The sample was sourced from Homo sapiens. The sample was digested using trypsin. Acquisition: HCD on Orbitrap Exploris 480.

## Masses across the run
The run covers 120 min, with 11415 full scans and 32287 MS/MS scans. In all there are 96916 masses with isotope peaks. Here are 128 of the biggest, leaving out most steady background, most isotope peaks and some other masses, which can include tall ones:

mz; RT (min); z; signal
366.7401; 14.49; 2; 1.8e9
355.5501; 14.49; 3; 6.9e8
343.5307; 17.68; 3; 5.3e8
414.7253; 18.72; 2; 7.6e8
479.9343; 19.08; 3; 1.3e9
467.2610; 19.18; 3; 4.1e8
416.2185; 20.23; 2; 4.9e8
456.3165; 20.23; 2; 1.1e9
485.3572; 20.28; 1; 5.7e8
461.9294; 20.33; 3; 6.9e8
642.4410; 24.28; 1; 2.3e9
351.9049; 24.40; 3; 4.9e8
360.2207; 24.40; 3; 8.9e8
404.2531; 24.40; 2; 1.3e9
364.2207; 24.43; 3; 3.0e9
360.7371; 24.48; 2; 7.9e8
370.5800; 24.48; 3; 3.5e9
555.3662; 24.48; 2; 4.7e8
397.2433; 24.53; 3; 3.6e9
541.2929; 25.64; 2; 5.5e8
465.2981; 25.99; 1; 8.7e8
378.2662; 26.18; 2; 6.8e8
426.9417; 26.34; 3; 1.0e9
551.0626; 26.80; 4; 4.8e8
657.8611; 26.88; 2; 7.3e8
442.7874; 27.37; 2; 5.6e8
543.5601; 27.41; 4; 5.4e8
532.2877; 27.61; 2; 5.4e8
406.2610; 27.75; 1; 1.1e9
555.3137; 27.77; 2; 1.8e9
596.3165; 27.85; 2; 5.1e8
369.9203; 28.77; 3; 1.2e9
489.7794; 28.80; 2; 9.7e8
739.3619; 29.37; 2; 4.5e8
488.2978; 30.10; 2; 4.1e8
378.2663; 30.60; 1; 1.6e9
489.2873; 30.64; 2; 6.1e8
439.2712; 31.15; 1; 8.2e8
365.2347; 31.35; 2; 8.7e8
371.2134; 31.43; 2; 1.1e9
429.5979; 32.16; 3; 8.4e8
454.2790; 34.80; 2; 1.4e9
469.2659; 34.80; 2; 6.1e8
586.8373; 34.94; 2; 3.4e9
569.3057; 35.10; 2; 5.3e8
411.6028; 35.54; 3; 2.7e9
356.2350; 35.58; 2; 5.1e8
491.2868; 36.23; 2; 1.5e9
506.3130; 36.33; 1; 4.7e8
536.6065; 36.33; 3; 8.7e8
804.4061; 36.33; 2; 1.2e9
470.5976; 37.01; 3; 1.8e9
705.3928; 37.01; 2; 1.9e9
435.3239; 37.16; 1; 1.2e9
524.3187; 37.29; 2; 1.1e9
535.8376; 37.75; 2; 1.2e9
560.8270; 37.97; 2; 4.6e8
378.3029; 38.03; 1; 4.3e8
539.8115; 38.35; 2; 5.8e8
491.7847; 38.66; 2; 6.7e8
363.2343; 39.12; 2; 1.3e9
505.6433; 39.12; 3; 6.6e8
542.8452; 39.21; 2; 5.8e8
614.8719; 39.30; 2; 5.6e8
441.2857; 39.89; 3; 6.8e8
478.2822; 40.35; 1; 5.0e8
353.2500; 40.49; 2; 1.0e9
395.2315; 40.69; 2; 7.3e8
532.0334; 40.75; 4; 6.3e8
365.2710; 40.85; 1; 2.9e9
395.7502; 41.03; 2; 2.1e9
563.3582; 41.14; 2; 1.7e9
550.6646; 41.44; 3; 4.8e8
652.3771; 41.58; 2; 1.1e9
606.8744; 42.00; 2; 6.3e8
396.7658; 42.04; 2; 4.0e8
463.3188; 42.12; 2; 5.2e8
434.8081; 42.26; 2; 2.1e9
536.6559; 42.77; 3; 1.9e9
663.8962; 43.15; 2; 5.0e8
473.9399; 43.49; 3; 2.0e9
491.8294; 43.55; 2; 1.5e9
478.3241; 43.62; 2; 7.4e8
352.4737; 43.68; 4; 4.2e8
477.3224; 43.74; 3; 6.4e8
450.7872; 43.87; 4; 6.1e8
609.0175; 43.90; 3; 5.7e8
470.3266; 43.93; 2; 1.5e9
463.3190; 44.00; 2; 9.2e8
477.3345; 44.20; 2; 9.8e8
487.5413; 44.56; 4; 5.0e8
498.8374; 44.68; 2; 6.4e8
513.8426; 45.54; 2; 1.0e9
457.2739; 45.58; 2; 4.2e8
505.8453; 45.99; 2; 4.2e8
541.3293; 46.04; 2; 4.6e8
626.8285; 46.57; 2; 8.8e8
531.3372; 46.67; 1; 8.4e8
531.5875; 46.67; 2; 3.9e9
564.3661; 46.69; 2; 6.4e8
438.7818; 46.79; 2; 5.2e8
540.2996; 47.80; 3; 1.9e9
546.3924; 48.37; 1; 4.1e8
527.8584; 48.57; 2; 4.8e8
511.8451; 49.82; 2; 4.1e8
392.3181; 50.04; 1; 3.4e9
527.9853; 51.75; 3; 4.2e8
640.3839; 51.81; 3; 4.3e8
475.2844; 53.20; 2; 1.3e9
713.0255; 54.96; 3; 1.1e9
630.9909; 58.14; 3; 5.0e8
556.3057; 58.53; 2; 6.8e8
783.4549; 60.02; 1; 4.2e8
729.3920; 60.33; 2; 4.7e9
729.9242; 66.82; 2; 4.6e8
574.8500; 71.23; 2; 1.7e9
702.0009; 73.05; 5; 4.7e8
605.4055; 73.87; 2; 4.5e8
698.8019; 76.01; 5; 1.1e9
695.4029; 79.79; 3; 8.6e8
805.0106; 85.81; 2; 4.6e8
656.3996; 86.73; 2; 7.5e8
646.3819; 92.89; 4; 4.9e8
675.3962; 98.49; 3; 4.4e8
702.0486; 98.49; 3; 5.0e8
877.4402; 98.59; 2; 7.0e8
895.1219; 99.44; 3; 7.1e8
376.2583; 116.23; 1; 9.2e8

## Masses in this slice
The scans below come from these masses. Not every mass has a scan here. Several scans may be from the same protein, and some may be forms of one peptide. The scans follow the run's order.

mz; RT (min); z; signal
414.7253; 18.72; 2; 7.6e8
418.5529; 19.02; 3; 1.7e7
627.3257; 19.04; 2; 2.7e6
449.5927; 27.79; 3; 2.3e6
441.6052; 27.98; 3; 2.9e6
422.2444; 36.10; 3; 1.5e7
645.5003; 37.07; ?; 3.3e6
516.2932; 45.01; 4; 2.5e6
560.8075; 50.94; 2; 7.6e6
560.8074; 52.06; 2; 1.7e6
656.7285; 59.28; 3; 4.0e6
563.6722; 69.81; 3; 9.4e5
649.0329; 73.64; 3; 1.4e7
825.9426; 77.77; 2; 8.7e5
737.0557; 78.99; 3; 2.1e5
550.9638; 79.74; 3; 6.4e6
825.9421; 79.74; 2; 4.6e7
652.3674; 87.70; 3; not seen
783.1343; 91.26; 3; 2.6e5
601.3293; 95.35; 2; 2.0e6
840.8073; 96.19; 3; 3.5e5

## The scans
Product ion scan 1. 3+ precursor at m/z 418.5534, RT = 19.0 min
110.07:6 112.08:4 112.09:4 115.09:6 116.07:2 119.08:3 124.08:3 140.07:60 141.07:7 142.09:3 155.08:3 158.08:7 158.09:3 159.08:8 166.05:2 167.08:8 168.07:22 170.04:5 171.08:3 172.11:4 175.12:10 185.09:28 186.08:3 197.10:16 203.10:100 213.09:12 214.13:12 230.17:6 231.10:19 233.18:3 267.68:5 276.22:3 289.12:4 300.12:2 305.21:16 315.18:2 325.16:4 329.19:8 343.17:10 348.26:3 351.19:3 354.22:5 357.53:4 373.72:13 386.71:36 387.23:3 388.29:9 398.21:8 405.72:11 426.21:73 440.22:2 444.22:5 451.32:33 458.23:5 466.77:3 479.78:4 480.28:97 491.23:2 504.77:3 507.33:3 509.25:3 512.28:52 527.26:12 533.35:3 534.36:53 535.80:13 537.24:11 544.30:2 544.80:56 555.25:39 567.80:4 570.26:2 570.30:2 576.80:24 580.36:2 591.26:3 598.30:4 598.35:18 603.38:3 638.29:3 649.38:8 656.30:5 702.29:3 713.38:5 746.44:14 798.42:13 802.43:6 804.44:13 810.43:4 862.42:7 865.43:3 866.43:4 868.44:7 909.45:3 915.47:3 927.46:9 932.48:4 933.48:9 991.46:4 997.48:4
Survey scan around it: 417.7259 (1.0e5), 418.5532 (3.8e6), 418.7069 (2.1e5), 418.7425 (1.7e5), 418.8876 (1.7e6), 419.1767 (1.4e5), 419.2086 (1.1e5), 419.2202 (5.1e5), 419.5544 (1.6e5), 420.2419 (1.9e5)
Best candidate: TEGRPDM(ox)K(tmtpro)
Assignment confidence: almost certain, 99%
From: Apolipoprotein M (APOM, O95445)
Ions assigned:
112.09	imm. R-17
203.10	a2
213.09	b2-18
231.10	b2
305.21	intact tag
325.16	internal-EGR-18
343.17	internal-EGR
373.72	y4-64(2+)
405.72	y4(2+)
426.21	b4-18
440.22	internal-EGRP
444.22	b4
451.32	y1
480.28	y6-64(2+)
512.28	y6(2+)
534.36	y2-64
544.80	y7-64(2+)
567.80	y7-18(2+)
576.80	y7(2+)
598.35	y2
638.29	b6-18
649.38	y3-64
656.30	b6
713.38	y3
746.44	y4-64
810.43	y4

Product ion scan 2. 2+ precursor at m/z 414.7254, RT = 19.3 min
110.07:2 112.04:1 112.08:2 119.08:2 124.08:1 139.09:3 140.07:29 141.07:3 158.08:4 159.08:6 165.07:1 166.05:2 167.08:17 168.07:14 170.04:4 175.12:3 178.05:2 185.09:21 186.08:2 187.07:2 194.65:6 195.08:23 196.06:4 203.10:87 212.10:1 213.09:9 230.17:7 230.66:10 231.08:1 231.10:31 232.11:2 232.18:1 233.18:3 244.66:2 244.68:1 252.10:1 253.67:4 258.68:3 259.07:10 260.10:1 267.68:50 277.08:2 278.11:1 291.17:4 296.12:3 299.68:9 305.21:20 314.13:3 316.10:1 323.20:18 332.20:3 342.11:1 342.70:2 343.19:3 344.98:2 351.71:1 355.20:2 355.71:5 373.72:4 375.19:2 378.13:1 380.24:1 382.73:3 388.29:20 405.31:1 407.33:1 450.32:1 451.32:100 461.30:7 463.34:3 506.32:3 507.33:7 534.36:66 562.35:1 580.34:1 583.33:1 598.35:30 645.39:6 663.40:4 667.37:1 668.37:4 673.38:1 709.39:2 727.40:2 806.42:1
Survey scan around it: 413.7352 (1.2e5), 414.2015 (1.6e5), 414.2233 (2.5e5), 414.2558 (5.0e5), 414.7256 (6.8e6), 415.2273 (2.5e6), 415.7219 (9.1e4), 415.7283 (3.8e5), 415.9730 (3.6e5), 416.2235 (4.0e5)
Best candidate: unknown

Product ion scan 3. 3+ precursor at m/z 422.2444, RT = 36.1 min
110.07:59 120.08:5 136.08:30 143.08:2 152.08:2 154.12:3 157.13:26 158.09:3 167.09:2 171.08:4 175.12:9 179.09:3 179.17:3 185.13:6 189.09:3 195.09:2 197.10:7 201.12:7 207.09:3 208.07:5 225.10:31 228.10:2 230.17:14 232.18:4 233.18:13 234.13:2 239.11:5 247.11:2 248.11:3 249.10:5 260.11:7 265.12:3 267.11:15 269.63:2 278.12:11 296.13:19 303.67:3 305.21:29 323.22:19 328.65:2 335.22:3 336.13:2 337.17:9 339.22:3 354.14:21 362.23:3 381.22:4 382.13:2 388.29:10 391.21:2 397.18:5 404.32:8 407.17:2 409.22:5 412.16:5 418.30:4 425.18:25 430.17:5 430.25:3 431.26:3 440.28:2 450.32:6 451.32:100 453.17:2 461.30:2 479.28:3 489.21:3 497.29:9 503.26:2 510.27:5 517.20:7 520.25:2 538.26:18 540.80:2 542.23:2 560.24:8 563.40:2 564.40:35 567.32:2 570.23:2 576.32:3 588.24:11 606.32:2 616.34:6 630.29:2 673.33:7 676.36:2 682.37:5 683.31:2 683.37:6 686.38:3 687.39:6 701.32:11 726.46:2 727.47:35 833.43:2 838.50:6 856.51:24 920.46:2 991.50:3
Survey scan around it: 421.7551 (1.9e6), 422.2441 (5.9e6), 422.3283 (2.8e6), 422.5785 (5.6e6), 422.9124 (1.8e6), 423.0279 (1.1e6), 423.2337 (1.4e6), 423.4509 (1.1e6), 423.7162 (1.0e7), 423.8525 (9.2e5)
Best candidate: LASHEYLK(tmtpro)
Assignment confidence: almost certain, 99%
From: Lactadherin (MFGE8, Q08431)
Ions assigned:
110.07	imm. H
136.08	imm. Y
157.13	a2
185.13	b2
197.10	internal-SH-28
207.09	internal-SH-18
225.10	internal-SH
239.11	internal-HE-28
249.10	internal-HE-18
267.11	internal-HE
269.63	b5(2+)
278.12	internal-ASH-18
296.13	internal-ASH
305.21	intact tag
336.13	internal-SHE-18
354.14	internal-SHE
381.22	a4
391.21	b4-18
409.22	b4
412.16	internal-HEY-18
425.18	internal-ASHE
430.17	internal-HEY
451.32	y1
497.29	y5(2+)
510.27	a5
517.20	internal-SHEY
520.25	b5-18
538.26	b5
540.80	y6(2+)
564.40	y2
567.32	y7-18(2+)
576.32	y7(2+)
673.33	a6
683.31	b6-18
701.32	b6
727.47	y3
838.50	y4-18
856.51	y4

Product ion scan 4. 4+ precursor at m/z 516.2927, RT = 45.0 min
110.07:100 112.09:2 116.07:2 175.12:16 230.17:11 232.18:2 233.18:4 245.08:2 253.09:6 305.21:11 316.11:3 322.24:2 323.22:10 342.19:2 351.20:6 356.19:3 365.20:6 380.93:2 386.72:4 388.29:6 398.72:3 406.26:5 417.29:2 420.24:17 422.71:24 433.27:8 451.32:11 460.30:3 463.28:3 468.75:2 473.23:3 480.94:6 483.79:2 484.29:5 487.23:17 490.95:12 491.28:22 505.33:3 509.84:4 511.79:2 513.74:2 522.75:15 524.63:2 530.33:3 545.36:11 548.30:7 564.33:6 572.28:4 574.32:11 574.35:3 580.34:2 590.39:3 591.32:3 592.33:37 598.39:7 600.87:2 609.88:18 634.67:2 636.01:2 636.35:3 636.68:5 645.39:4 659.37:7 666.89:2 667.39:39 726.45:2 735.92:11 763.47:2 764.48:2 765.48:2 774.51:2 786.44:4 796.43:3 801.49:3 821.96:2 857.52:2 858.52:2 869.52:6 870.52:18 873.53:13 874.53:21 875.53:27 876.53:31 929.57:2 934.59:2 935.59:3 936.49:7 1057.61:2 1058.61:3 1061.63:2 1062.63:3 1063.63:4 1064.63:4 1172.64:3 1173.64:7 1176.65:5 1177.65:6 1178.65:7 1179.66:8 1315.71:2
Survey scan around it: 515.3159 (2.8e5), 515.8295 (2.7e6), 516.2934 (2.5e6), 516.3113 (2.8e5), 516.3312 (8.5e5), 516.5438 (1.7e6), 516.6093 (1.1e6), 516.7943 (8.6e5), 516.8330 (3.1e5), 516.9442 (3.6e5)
Best candidate: (tmtpro)-DATHDEAVQALK(tmtpro)R
Assignment confidence: almost certain, 99%
From: Beta-1-syntrophin (SNTB1, Q13884)
Ions assigned:
110.07	imm. H
112.09	imm. R-17
175.12	y1
245.08	internal-DE
253.09	internal-HD
305.21	intact tag
316.11	internal-DEA
356.19	b4-18(2+)
365.20	b4(2+)
420.24	b1
422.71	b5(2+)
460.30	y5(2+)
463.28	a2
487.23	b6(2+)
490.95	y10(3+)
491.28	b2
509.84	y6(2+)
511.79	precursor-18(4+)
513.74	b7-18(2+)
522.75	b7(2+)
524.63	y11(3+)
545.36	y7(2+)
564.33	a3
572.28	b8(2+)
574.32	b3-18
590.39	y2-17
592.33	b3
600.87	y8-18(2+)
609.88	y8(2+)
667.39	y9(2+)
735.92	y10(2+)
774.51	y4-17
786.44	y11(2+)
821.96	y12(2+)

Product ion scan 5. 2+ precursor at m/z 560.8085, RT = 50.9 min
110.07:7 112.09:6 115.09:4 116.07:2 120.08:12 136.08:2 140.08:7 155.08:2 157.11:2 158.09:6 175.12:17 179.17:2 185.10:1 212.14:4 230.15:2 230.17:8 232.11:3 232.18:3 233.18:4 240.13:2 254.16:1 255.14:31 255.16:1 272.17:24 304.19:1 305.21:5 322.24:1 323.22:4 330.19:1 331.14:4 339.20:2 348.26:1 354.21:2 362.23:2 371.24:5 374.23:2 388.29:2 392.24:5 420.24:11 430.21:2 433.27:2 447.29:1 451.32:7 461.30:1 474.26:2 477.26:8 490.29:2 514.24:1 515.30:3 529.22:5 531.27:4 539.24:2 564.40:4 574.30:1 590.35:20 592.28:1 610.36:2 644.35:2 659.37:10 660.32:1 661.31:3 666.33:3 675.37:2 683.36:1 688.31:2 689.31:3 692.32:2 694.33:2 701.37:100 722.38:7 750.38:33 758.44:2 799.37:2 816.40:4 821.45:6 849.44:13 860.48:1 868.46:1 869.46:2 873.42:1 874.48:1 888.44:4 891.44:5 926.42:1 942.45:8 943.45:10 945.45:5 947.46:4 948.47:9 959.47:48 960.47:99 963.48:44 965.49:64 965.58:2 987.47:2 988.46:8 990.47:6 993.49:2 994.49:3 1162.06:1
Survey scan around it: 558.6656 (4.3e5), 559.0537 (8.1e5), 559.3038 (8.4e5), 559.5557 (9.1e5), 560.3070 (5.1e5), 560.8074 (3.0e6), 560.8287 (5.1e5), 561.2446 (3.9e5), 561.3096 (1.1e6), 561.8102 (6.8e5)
Best candidate: (tmtpro)-DGLC(cam)VPR
Assignment confidence: almost certain, 99%
From: Apolipoprotein M (APOM, O95445)
Ions assigned:
112.09	imm. R-17
157.11	y1-18
158.09	y1-17
175.12	y1
254.16	y2-18
255.14	y2-17
272.17	y2
305.21	intact tag
331.14	internal-GLC(cam)
354.21	y3-17
371.24	y3
392.24	a1
420.24	b1
430.21	internal-GLC(cam)V
477.26	b2
514.24	y4-17
531.27	y4
590.35	b3
644.35	y5
701.37	y6
722.38	a4
750.38	b4
821.45	a5
849.44	b5

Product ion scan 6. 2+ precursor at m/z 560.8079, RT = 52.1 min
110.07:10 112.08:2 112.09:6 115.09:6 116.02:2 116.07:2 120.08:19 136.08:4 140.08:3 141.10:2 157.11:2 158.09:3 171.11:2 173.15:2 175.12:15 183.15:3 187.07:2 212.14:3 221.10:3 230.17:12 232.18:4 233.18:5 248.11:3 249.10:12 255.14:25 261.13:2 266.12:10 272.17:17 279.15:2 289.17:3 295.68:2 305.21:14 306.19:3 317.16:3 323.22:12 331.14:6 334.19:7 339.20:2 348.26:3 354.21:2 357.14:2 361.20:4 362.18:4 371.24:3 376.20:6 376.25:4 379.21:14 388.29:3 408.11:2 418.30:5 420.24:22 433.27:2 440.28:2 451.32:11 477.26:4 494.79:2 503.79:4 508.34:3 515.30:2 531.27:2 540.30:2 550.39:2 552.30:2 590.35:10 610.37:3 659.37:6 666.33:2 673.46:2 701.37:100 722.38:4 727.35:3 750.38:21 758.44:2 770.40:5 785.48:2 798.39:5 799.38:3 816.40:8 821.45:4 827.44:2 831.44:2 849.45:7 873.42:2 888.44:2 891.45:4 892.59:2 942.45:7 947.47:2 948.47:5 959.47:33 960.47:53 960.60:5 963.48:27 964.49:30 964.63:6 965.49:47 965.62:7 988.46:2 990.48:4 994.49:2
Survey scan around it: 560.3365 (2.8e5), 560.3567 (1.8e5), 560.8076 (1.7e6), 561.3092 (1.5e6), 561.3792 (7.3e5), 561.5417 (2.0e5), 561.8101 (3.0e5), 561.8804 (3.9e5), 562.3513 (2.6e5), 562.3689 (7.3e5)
Same precursor as scan 5. Shared peaks include scan 5's b3, b4, b5, y1, y2, y3, y4 and y6.
Best candidate: (tmtpro)-DGLC(cam)VPR
Assignment confidence: almost certain, 98%
From: Apolipoprotein M (APOM, O95445)
Ions assigned:
112.09	imm. R-17
157.11	y1-18
158.09	y1-17
175.12	y1
255.14	y2-17
272.17	y2
305.21	intact tag
331.14	internal-GLC(cam)
354.21	y3-17
371.24	y3
420.24	b1
477.26	b2
531.27	y4
590.35	b3
701.37	y6
722.38	a4
750.38	b4
821.45	a5
831.44	b5-18
849.45	b5

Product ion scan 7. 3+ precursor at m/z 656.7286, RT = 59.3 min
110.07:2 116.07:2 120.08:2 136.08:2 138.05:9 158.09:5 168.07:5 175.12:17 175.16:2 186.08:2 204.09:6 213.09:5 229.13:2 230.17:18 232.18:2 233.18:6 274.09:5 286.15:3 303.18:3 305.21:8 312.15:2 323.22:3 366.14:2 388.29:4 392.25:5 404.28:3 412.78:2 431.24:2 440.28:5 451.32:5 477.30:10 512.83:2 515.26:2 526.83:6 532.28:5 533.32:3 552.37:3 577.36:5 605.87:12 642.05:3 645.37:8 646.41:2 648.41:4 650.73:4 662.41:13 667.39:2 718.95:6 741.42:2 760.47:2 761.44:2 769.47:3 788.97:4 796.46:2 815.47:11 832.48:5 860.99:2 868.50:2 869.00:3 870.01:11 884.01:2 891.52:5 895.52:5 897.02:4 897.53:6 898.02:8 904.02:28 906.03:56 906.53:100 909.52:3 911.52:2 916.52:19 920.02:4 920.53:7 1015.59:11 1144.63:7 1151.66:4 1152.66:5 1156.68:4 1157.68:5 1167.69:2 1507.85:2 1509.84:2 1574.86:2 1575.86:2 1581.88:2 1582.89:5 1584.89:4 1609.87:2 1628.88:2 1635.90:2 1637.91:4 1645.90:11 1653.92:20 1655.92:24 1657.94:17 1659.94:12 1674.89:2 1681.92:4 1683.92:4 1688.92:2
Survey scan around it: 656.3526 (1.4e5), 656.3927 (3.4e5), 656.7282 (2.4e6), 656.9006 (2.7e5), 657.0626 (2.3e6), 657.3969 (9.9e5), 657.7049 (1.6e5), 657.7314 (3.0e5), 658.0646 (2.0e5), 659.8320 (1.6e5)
Best candidate: (tmtpro)-SK(tmtpro)EVTGIITQGAR
Assignment confidence: almost certain, 99%
From: Lactadherin (MFGE8, Q08431)
Ions assigned:
158.09	y1-17
175.12	y1
229.13	y2-17
286.15	y3-17
303.18	y3
305.21	intact tag
392.25	b1
412.78	b2(2+)
431.24	y4
477.30	b3(2+)
515.26	y5-17
526.83	b4(2+)
532.28	y5
577.36	b5(2+)
605.87	b6(2+)
645.37	y6
650.73	precursor-18(3+)
662.41	b7(2+)
718.95	b8(2+)
741.42	y7-17
760.47	b9-18(2+)
769.47	b9(2+)
788.97	y12(2+)
815.47	y8
897.53	b12(2+)
916.52	y9
1015.59	y10
1144.63	y11

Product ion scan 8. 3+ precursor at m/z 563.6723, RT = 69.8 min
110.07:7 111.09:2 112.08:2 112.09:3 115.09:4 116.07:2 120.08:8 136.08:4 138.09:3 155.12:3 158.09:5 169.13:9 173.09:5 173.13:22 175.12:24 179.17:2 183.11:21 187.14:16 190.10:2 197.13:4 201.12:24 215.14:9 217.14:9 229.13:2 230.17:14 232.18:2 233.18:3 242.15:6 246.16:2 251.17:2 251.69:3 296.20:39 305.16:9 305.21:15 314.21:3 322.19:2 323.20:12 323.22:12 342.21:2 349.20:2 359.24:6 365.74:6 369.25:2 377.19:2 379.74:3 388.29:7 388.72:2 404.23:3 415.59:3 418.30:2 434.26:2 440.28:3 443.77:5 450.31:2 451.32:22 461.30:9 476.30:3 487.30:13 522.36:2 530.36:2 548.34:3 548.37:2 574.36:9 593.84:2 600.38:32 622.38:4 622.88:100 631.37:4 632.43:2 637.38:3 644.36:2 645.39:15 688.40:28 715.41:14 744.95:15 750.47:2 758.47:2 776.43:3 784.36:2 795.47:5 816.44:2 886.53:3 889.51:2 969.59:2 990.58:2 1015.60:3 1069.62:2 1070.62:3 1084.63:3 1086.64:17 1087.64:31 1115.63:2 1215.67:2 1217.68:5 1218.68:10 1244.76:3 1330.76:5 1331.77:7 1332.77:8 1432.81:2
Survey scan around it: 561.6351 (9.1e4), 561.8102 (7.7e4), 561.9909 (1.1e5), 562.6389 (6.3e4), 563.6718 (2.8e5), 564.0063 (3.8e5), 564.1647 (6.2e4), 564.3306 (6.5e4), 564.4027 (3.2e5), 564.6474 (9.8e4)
Best candidate: VTIMPK(tmtpro)DIQLAR
Assignment confidence: almost certain, 99%
From: Histone H3.3 (H3-3A, P84243) (or a close relative)
Ions assigned:
112.09	imm. R-17
158.09	y1-17
173.13	a2
175.12	y1
183.11	b2-18
187.14	internal-TI-28
197.13	internal-TI-18
201.12	b2
215.14	internal-TI
229.13	y2-17
242.15	internal-IQ
246.16	y2
296.20	b3-18
305.21	intact tag
314.21	b3
342.21	y3-17
359.24	y3
487.30	y4
530.36	internal-PK(tmtpro)
548.34	internal-K(tmtpro)D
574.36	y7(2+)
600.38	y5
622.88	y8(2+)
645.39	internal-PK(tmtpro)D
688.40	y9(2+)
715.41	y6
744.95	y10(2+)
758.47	internal-PK(tmtpro)DI
776.43	internal-MPK(tmtpro)D
795.47	y11(2+)
886.53	internal-PK(tmtpro)DIQ
1244.76	y8
1330.76	b9
1331.77	b9+i
1332.77	b9+2i

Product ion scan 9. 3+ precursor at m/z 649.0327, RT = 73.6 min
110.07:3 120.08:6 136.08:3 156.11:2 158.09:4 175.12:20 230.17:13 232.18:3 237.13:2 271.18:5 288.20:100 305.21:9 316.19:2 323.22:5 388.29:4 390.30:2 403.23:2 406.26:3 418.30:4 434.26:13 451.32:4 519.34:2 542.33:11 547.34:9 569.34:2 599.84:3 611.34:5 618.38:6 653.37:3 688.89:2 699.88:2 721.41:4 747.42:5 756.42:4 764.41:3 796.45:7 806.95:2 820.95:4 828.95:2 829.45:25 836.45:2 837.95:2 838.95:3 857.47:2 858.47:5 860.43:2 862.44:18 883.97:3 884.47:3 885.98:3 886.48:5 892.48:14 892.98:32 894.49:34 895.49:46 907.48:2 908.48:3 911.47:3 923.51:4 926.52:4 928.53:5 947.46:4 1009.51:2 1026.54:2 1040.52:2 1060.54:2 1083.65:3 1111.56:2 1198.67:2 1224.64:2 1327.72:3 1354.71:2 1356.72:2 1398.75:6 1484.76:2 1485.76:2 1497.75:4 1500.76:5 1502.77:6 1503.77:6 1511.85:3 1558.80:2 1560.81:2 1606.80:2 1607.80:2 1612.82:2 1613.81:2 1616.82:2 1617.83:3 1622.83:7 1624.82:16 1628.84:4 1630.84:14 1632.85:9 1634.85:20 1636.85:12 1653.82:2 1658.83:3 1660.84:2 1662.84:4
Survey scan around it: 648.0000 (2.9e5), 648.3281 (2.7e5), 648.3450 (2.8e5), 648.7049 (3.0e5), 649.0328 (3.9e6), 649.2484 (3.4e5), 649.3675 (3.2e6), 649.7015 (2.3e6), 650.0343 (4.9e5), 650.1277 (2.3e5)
Best candidate: (tmtpro)-EIAQ(deam)DFK(tmtpro)TDLR
Assignment confidence: almost certain, 99%
From: Histone H3.3 (H3-3A, P84243) (or a close relative)
Ions assigned:
120.08	imm. F
158.09	y1-17
175.12	y1
271.18	y2-17
288.20	y2
305.21	intact tag
403.23	y3
406.26	a1
434.26	b1
519.34	a2
542.33	y6(2+)
547.34	b2
599.84	y7(2+)
618.38	b3
699.88	y9(2+)
721.41	b7(2+)
747.42	b4
756.42	y10(2+)
796.45	internal-DFK(tmtpro)T
829.45	b9(2+)
862.44	b5
1009.51	b6
1083.65	y6
1198.67	y7
1327.72	y8
1398.75	y9
1511.85	y10

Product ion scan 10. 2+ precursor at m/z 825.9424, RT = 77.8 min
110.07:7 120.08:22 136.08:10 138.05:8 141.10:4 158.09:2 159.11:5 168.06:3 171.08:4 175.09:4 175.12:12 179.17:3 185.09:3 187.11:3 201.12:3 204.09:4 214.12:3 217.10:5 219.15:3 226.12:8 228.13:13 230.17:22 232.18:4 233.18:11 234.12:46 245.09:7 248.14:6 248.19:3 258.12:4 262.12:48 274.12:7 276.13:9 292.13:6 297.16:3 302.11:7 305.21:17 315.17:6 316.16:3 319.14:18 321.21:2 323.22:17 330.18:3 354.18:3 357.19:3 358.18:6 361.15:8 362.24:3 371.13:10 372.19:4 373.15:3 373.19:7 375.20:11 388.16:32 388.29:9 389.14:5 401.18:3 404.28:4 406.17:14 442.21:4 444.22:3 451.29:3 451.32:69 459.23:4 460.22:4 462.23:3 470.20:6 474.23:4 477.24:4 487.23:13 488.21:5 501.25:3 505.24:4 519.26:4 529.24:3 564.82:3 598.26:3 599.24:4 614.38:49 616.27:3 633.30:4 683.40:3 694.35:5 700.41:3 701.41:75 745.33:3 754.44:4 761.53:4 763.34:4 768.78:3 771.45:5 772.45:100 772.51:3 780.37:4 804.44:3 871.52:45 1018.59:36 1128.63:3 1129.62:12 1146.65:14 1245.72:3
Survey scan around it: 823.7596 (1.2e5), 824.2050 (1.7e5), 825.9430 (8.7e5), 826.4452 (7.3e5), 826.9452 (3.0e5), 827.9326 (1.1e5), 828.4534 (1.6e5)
Best candidate: NFGSVQFVASYK(tmtpro)
Assignment confidence: almost certain, 99%
From: Lactadherin (MFGE8, Q08431)
Ions assigned:
120.08	imm. F
136.08	imm. Y
159.11	internal-SV-28
187.11	internal-SV
228.13	internal-VQ
234.12	a2
245.09	b2-17
248.14	internal-QF-28
262.12	b2
274.12	internal-FGS-18
276.13	internal-QF
292.13	internal-FGS
297.16	internal-SVQ-18
302.11	b3-17
305.21	intact tag
315.17	internal-SVQ
319.14	b3
372.19	internal-GSVQ
375.20	internal-VQF
388.16	b4-18
389.14	b4-17
406.17	b4
451.32	y1
462.23	internal-SVQF
477.24	a5
487.23	b5-18
488.21	b5-17
505.24	b5
564.82	y7-18(2+)
614.38	y2
616.27	b6-17
633.30	b6
683.40	y3-18
701.41	y3
754.44	y4-18
763.34	b7-17
772.45	y4
780.37	b7
871.52	y5
1018.59	y6
1128.63	y7-18
1129.62	y7-17
1146.65	y7
1245.72	y8

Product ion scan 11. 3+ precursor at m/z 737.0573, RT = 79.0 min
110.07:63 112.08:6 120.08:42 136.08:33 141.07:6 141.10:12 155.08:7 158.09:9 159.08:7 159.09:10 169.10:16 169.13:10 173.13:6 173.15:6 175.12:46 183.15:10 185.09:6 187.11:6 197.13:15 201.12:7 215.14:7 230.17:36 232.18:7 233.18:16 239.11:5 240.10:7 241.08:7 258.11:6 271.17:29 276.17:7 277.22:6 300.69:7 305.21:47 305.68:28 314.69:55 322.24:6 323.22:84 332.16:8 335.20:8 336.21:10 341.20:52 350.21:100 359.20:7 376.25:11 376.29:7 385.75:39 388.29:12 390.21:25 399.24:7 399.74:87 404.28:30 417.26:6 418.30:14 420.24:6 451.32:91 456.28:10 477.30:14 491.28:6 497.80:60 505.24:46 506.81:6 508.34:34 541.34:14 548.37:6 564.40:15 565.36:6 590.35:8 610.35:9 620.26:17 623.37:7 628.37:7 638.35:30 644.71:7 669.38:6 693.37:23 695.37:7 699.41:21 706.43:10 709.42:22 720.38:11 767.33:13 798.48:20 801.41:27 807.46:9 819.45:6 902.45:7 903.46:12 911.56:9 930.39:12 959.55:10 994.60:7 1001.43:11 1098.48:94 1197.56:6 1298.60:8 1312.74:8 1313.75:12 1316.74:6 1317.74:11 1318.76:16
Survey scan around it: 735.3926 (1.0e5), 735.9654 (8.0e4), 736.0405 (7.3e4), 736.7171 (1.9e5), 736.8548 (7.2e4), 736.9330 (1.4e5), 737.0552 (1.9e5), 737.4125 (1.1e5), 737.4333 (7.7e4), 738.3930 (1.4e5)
Best candidate: (tmtpro)-VHSAVITVPAYFN(deam)DSQR
Assignment confidence: almost certain, 99%
From: Heat shock-related 70 kDa protein 2 (HSPA2, P54652)
Ions assigned:
110.07	imm. H
120.08	imm. F
136.08	imm. Y
141.07	internal-SA-18
141.10	internal-PA-28
158.09	y1-17
159.08	internal-SA
169.10	internal-PA
169.13	internal-VP-28
173.13	internal-TV-28
175.12	y1
197.13	internal-VP
201.12	internal-TV
215.14	internal-IT
271.17	b2(2+)
305.21	intact tag
305.68	b3-18(2+)
314.69	b3(2+)
332.16	internal-PAY
341.20	b4-18(2+)
350.21	b4(2+)
376.29	a1
390.21	y3
399.74	b5(2+)
404.28	b1
456.28	b6(2+)
497.80	b7-18(2+)
505.24	y4
506.81	b7(2+)
541.34	b2
620.26	y5
628.37	b3
699.41	b4
767.33	y6
798.48	b5
911.56	b6
930.39	y7
994.60	b7-18
1001.43	y8
1098.48	y9
1197.56	y10
1298.60	y11

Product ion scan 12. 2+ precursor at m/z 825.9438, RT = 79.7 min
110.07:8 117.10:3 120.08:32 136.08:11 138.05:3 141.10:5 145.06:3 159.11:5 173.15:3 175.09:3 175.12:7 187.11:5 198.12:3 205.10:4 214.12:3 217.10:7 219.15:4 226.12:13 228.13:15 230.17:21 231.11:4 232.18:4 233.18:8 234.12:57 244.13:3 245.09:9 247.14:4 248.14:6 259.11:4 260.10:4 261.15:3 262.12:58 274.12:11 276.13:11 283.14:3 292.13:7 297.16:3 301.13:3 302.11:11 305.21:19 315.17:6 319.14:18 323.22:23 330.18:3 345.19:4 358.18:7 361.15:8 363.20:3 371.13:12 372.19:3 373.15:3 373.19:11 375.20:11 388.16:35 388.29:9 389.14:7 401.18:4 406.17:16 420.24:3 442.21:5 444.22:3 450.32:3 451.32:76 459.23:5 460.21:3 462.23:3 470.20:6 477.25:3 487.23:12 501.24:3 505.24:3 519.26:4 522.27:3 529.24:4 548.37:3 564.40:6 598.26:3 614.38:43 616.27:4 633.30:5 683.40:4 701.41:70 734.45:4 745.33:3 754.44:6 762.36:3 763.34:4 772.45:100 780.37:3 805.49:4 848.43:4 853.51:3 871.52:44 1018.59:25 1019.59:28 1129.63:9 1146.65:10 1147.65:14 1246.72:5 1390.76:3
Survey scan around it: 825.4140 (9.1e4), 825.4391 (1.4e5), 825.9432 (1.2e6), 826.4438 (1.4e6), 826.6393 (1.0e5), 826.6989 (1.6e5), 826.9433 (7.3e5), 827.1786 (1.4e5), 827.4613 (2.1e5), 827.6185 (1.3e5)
Same precursor as scan 10, but 2 min later. Shared peaks include that scan's b7, y1, y2, y3, y4, y5, y6 and y7.
Best candidate: NFGSVQFVASYK(tmtpro)
Assignment confidence: almost certain, 99%
From: Lactadherin (MFGE8, Q08431)
Ions assigned:
120.08	imm. F
136.08	imm. Y
145.06	internal-GS
159.11	internal-SV-28
187.11	internal-SV
205.10	internal-FG
219.15	internal-FV-28
226.12	internal-GSV-18
228.13	internal-VQ
234.12	a2
244.13	internal-GSV
245.09	b2-17
247.14	internal-FV
248.14	internal-QF-28
262.12	b2
274.12	internal-FGS-18
276.13	internal-QF
292.13	internal-FGS
297.16	internal-SVQ-18
301.13	b3-18
302.11	b3-17
305.21	intact tag
315.17	internal-SVQ
319.14	b3
372.19	internal-GSVQ
375.20	internal-VQF
388.16	b4-18
389.14	b4-17
406.17	b4
451.32	y1
462.23	internal-SVQF
477.25	a5
487.23	b5-18
505.24	b5
614.38	y2
616.27	b6-17
633.30	b6
683.40	y3-18
701.41	y3
754.44	y4-18
762.36	b7-18
763.34	b7-17
772.45	y4
780.37	b7
853.51	y5-18
871.52	y5
1018.59	y6
1019.59	y6+i
1129.63	y7-17
1146.65	y7
1147.65	y7+i

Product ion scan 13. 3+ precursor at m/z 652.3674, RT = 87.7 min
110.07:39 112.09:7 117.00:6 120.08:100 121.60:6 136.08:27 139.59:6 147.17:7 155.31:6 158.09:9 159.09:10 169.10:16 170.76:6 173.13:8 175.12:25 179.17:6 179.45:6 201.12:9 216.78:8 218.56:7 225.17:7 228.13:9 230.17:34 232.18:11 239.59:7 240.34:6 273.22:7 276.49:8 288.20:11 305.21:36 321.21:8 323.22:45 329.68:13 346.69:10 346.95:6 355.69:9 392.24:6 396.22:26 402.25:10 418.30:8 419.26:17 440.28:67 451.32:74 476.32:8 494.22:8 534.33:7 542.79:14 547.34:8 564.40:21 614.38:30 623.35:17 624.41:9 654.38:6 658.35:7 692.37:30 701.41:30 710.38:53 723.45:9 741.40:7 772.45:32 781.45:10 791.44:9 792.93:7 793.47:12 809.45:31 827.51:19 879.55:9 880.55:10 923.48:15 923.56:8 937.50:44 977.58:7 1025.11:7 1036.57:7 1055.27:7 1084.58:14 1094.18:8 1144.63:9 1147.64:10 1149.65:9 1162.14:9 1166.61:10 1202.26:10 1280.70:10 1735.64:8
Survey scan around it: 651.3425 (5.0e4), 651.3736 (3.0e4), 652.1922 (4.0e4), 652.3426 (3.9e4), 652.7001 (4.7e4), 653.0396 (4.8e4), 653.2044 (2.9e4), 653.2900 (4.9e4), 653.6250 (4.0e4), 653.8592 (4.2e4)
Against scan 12, this peptide measures about 304.21 Da heavier. Recurring here: scan 12's y1, y2, y3 and y4. Moved by the same mass: scan 12's b3 to 623.35, b4 to 710.38, b5 to 809.45, b6 to 937.50, b7 to 1084.58.
Best candidate: (tmtpro)-NFGSVQFVASYK(tmtpro)
Assignment confidence: almost certain, 99%
From: Lactadherin (MFGE8, Q08431)
Ions assigned:
120.08	imm. F
136.08	imm. Y
305.21	intact tag
419.26	b1
451.32	y1
614.38	y2
623.35	b3
692.37	b4-18
701.41	y3
710.38	b4
772.45	y4
781.45	a5
791.44	b5-18
809.45	b5
937.50	b6
1084.58	b7
1166.61	b8-17

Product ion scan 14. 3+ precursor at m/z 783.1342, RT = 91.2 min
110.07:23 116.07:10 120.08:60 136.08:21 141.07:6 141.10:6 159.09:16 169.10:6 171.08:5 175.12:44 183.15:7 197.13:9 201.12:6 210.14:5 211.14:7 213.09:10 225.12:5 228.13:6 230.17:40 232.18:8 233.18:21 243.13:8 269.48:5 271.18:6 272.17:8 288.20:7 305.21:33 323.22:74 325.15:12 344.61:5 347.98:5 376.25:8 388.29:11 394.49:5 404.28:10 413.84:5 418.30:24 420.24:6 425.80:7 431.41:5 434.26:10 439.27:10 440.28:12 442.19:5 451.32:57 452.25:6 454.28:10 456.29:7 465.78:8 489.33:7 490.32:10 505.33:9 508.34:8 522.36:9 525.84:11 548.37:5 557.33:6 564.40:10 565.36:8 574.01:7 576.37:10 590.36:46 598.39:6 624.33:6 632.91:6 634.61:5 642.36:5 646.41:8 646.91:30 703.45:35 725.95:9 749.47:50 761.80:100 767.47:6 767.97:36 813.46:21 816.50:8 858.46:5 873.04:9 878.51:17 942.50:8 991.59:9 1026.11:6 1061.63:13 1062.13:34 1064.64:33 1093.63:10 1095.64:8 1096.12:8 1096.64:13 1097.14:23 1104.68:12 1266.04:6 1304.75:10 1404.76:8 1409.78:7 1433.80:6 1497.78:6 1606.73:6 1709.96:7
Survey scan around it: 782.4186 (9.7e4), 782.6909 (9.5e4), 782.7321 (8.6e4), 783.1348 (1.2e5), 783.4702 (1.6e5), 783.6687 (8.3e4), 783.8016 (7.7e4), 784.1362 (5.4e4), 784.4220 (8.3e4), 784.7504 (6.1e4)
Best candidate: (tmtpro)-LK(tmtpro)EAELLEPLM(ox)PAIR
Assignment confidence: almost certain, 99%
From: Coatomer subunit beta (COPB1, P53618)
Ions assigned:
175.12	y1
271.18	y2-17
288.20	y2
305.21	intact tag
418.30	b1
425.80	b2(2+)
439.27	y4-17
456.29	y4
490.32	b3(2+)
525.84	b4(2+)
590.36	b5(2+)
646.91	b6(2+)
703.45	b7(2+)
749.47	y7-64
761.80	precursor-64(3+)
767.97	b8(2+)
813.46	y7
816.50	b9(2+)
873.04	b10(2+)
878.51	y8-64
942.50	y8
991.59	y9-64
1104.68	y10-64
1304.75	y12-64
1433.80	y13-64

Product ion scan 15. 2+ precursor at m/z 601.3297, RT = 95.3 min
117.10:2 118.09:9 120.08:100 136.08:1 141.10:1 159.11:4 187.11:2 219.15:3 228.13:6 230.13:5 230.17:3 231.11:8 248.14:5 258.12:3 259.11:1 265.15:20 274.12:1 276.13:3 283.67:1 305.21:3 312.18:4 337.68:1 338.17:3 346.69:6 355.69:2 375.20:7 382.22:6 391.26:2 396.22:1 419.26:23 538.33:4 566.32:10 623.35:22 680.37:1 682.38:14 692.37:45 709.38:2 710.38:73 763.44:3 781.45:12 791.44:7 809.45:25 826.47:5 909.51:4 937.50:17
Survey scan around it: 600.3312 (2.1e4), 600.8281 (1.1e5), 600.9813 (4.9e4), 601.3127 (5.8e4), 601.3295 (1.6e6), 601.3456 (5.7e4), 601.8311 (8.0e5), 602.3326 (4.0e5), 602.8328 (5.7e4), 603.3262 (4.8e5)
Against scan 13, this peptide measures about 753.44 Da lighter. Recurring here: scan 13's b1, b3, b4, b5 and b6.
Best candidate: (tmtpro)-NFGSVQFV
Assignment confidence: almost certain, 99%
From: Lactadherin (MFGE8, Q08431)
Ions assigned:
118.09	y1
120.08	imm. F
159.11	internal-SV-28
187.11	internal-SV
228.13	internal-VQ
248.14	internal-QF-28
265.15	y2
276.13	internal-QF
305.21	intact tag
375.20	y3-18
391.26	a1
419.26	b1
538.33	a2
566.32	b2
623.35	b3
682.38	a4
692.37	b4-18
710.38	b4
781.45	a5
791.44	b5-18
809.45	b5
909.51	a6
937.50	b6

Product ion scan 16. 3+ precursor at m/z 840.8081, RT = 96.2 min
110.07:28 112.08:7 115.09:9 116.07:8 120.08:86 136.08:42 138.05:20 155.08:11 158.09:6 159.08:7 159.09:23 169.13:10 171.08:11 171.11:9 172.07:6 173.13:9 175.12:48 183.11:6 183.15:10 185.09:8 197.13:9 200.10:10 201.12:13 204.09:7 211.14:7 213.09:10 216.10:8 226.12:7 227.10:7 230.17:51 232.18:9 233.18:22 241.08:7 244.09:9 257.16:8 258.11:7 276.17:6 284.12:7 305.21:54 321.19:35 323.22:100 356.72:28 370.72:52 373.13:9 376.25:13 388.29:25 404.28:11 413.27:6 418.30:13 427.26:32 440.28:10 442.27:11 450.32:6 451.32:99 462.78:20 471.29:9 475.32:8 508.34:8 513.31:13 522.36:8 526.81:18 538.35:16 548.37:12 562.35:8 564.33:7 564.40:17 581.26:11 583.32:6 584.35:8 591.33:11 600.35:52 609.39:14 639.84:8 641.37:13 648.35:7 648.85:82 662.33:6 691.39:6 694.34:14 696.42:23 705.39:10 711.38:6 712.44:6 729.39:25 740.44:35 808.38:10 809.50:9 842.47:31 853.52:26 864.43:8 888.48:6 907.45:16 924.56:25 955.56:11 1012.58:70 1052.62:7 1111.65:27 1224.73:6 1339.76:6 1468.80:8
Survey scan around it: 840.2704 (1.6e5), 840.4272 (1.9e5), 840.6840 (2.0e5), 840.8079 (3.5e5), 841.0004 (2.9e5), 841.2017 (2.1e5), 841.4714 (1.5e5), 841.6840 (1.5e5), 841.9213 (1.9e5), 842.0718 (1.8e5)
Best candidate: (tmtpro)-HAAGVLAQEDLVGLLEPINTR
Assignment confidence: almost certain, 99%
From: Putative hydroxypyruvate isomerase (HYI, Q5T013)
Ions assigned:
110.07	imm. H
158.09	y1-17
171.11	internal-GL
175.12	y1
183.15	internal-PI-28
200.10	internal-AQ
211.14	internal-PI
216.10	internal-NT
227.10	internal-EP
257.16	b2(2+)
258.11	internal-QE
276.17	y2
305.21	intact tag
321.19	b4(2+)
370.72	b5(2+)
373.13	internal-QED
427.26	b6(2+)
442.27	b1
462.78	b7(2+)
513.31	b2
526.81	b8(2+)
583.32	y5-17
584.35	b3
591.33	b9(2+)
600.35	y5
639.84	b10-18(2+)
641.37	b4
648.85	b10(2+)
705.39	b11(2+)
711.38	y6-18
712.44	a5
729.39	y6
740.44	b5
842.47	y7
853.52	b6
924.56	b7
955.56	y8
1012.58	y9
1052.62	b8
1111.65	y10
1224.73	y11
1339.76	y12
1468.80	y13

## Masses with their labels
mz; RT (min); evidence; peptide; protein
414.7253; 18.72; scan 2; not assigned; -
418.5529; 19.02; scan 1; TEGRPDM(ox)K(tmtpro); APOM
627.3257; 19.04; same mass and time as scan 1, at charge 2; TEGRPDM(ox)K(tmtpro); APOM
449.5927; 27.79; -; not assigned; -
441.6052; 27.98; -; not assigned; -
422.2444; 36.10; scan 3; LASHEYLK(tmtpro); MFGE8
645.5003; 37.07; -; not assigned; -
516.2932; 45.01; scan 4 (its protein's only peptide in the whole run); (tmtpro)-DATHDEAVQALK(tmtpro)R; SNTB1 (rests on one peptide)
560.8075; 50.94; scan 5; (tmtpro)-DGLC(cam)VPR; APOM
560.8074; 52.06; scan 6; (tmtpro)-DGLC(cam)VPR; APOM
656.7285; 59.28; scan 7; (tmtpro)-SK(tmtpro)EVTGIITQGAR; MFGE8
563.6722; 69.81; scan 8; VTIMPK(tmtpro)DIQLAR; H3-3A (or a close relative)
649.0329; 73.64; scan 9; (tmtpro)-EIAQ(deam)DFK(tmtpro)TDLR; H3-3A (or a close relative)
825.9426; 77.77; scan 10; NFGSVQFVASYK(tmtpro); MFGE8
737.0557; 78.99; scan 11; (tmtpro)-VHSAVITVPAYFN(deam)DSQR; HSPA2
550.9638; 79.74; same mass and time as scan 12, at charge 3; NFGSVQFVASYK(tmtpro); MFGE8
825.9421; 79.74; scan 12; NFGSVQFVASYK(tmtpro); MFGE8
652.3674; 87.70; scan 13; (tmtpro)-NFGSVQFVASYK(tmtpro); MFGE8
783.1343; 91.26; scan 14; (tmtpro)-LK(tmtpro)EAELLEPLM(ox)PAIR; COPB1
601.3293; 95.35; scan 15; (tmtpro)-NFGSVQFV; MFGE8
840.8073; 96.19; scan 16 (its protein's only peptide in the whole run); (tmtpro)-HAAGVLAQEDLVGLLEPINTR; HYI (rests on one peptide)

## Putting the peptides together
- Scans 1, 5 and 6: 2 peptides of Apolipoprotein M (APOM, O95445). These scans cover residues 92-98 and 113-120 of its 188 residues.
- Scans 3, 7, 10, 12, 13 and 15: 4 peptides of Lactadherin (MFGE8, Q08431). These scans cover residues 149-156 and 296-320 of its 387 residues.
- Scans 8 and 9: 2 peptides of Histone H3.3 (H3-3A, P84243). These scans cover residues 74-84 and 118-129 of its 136 residues. Each could also come from a close relative.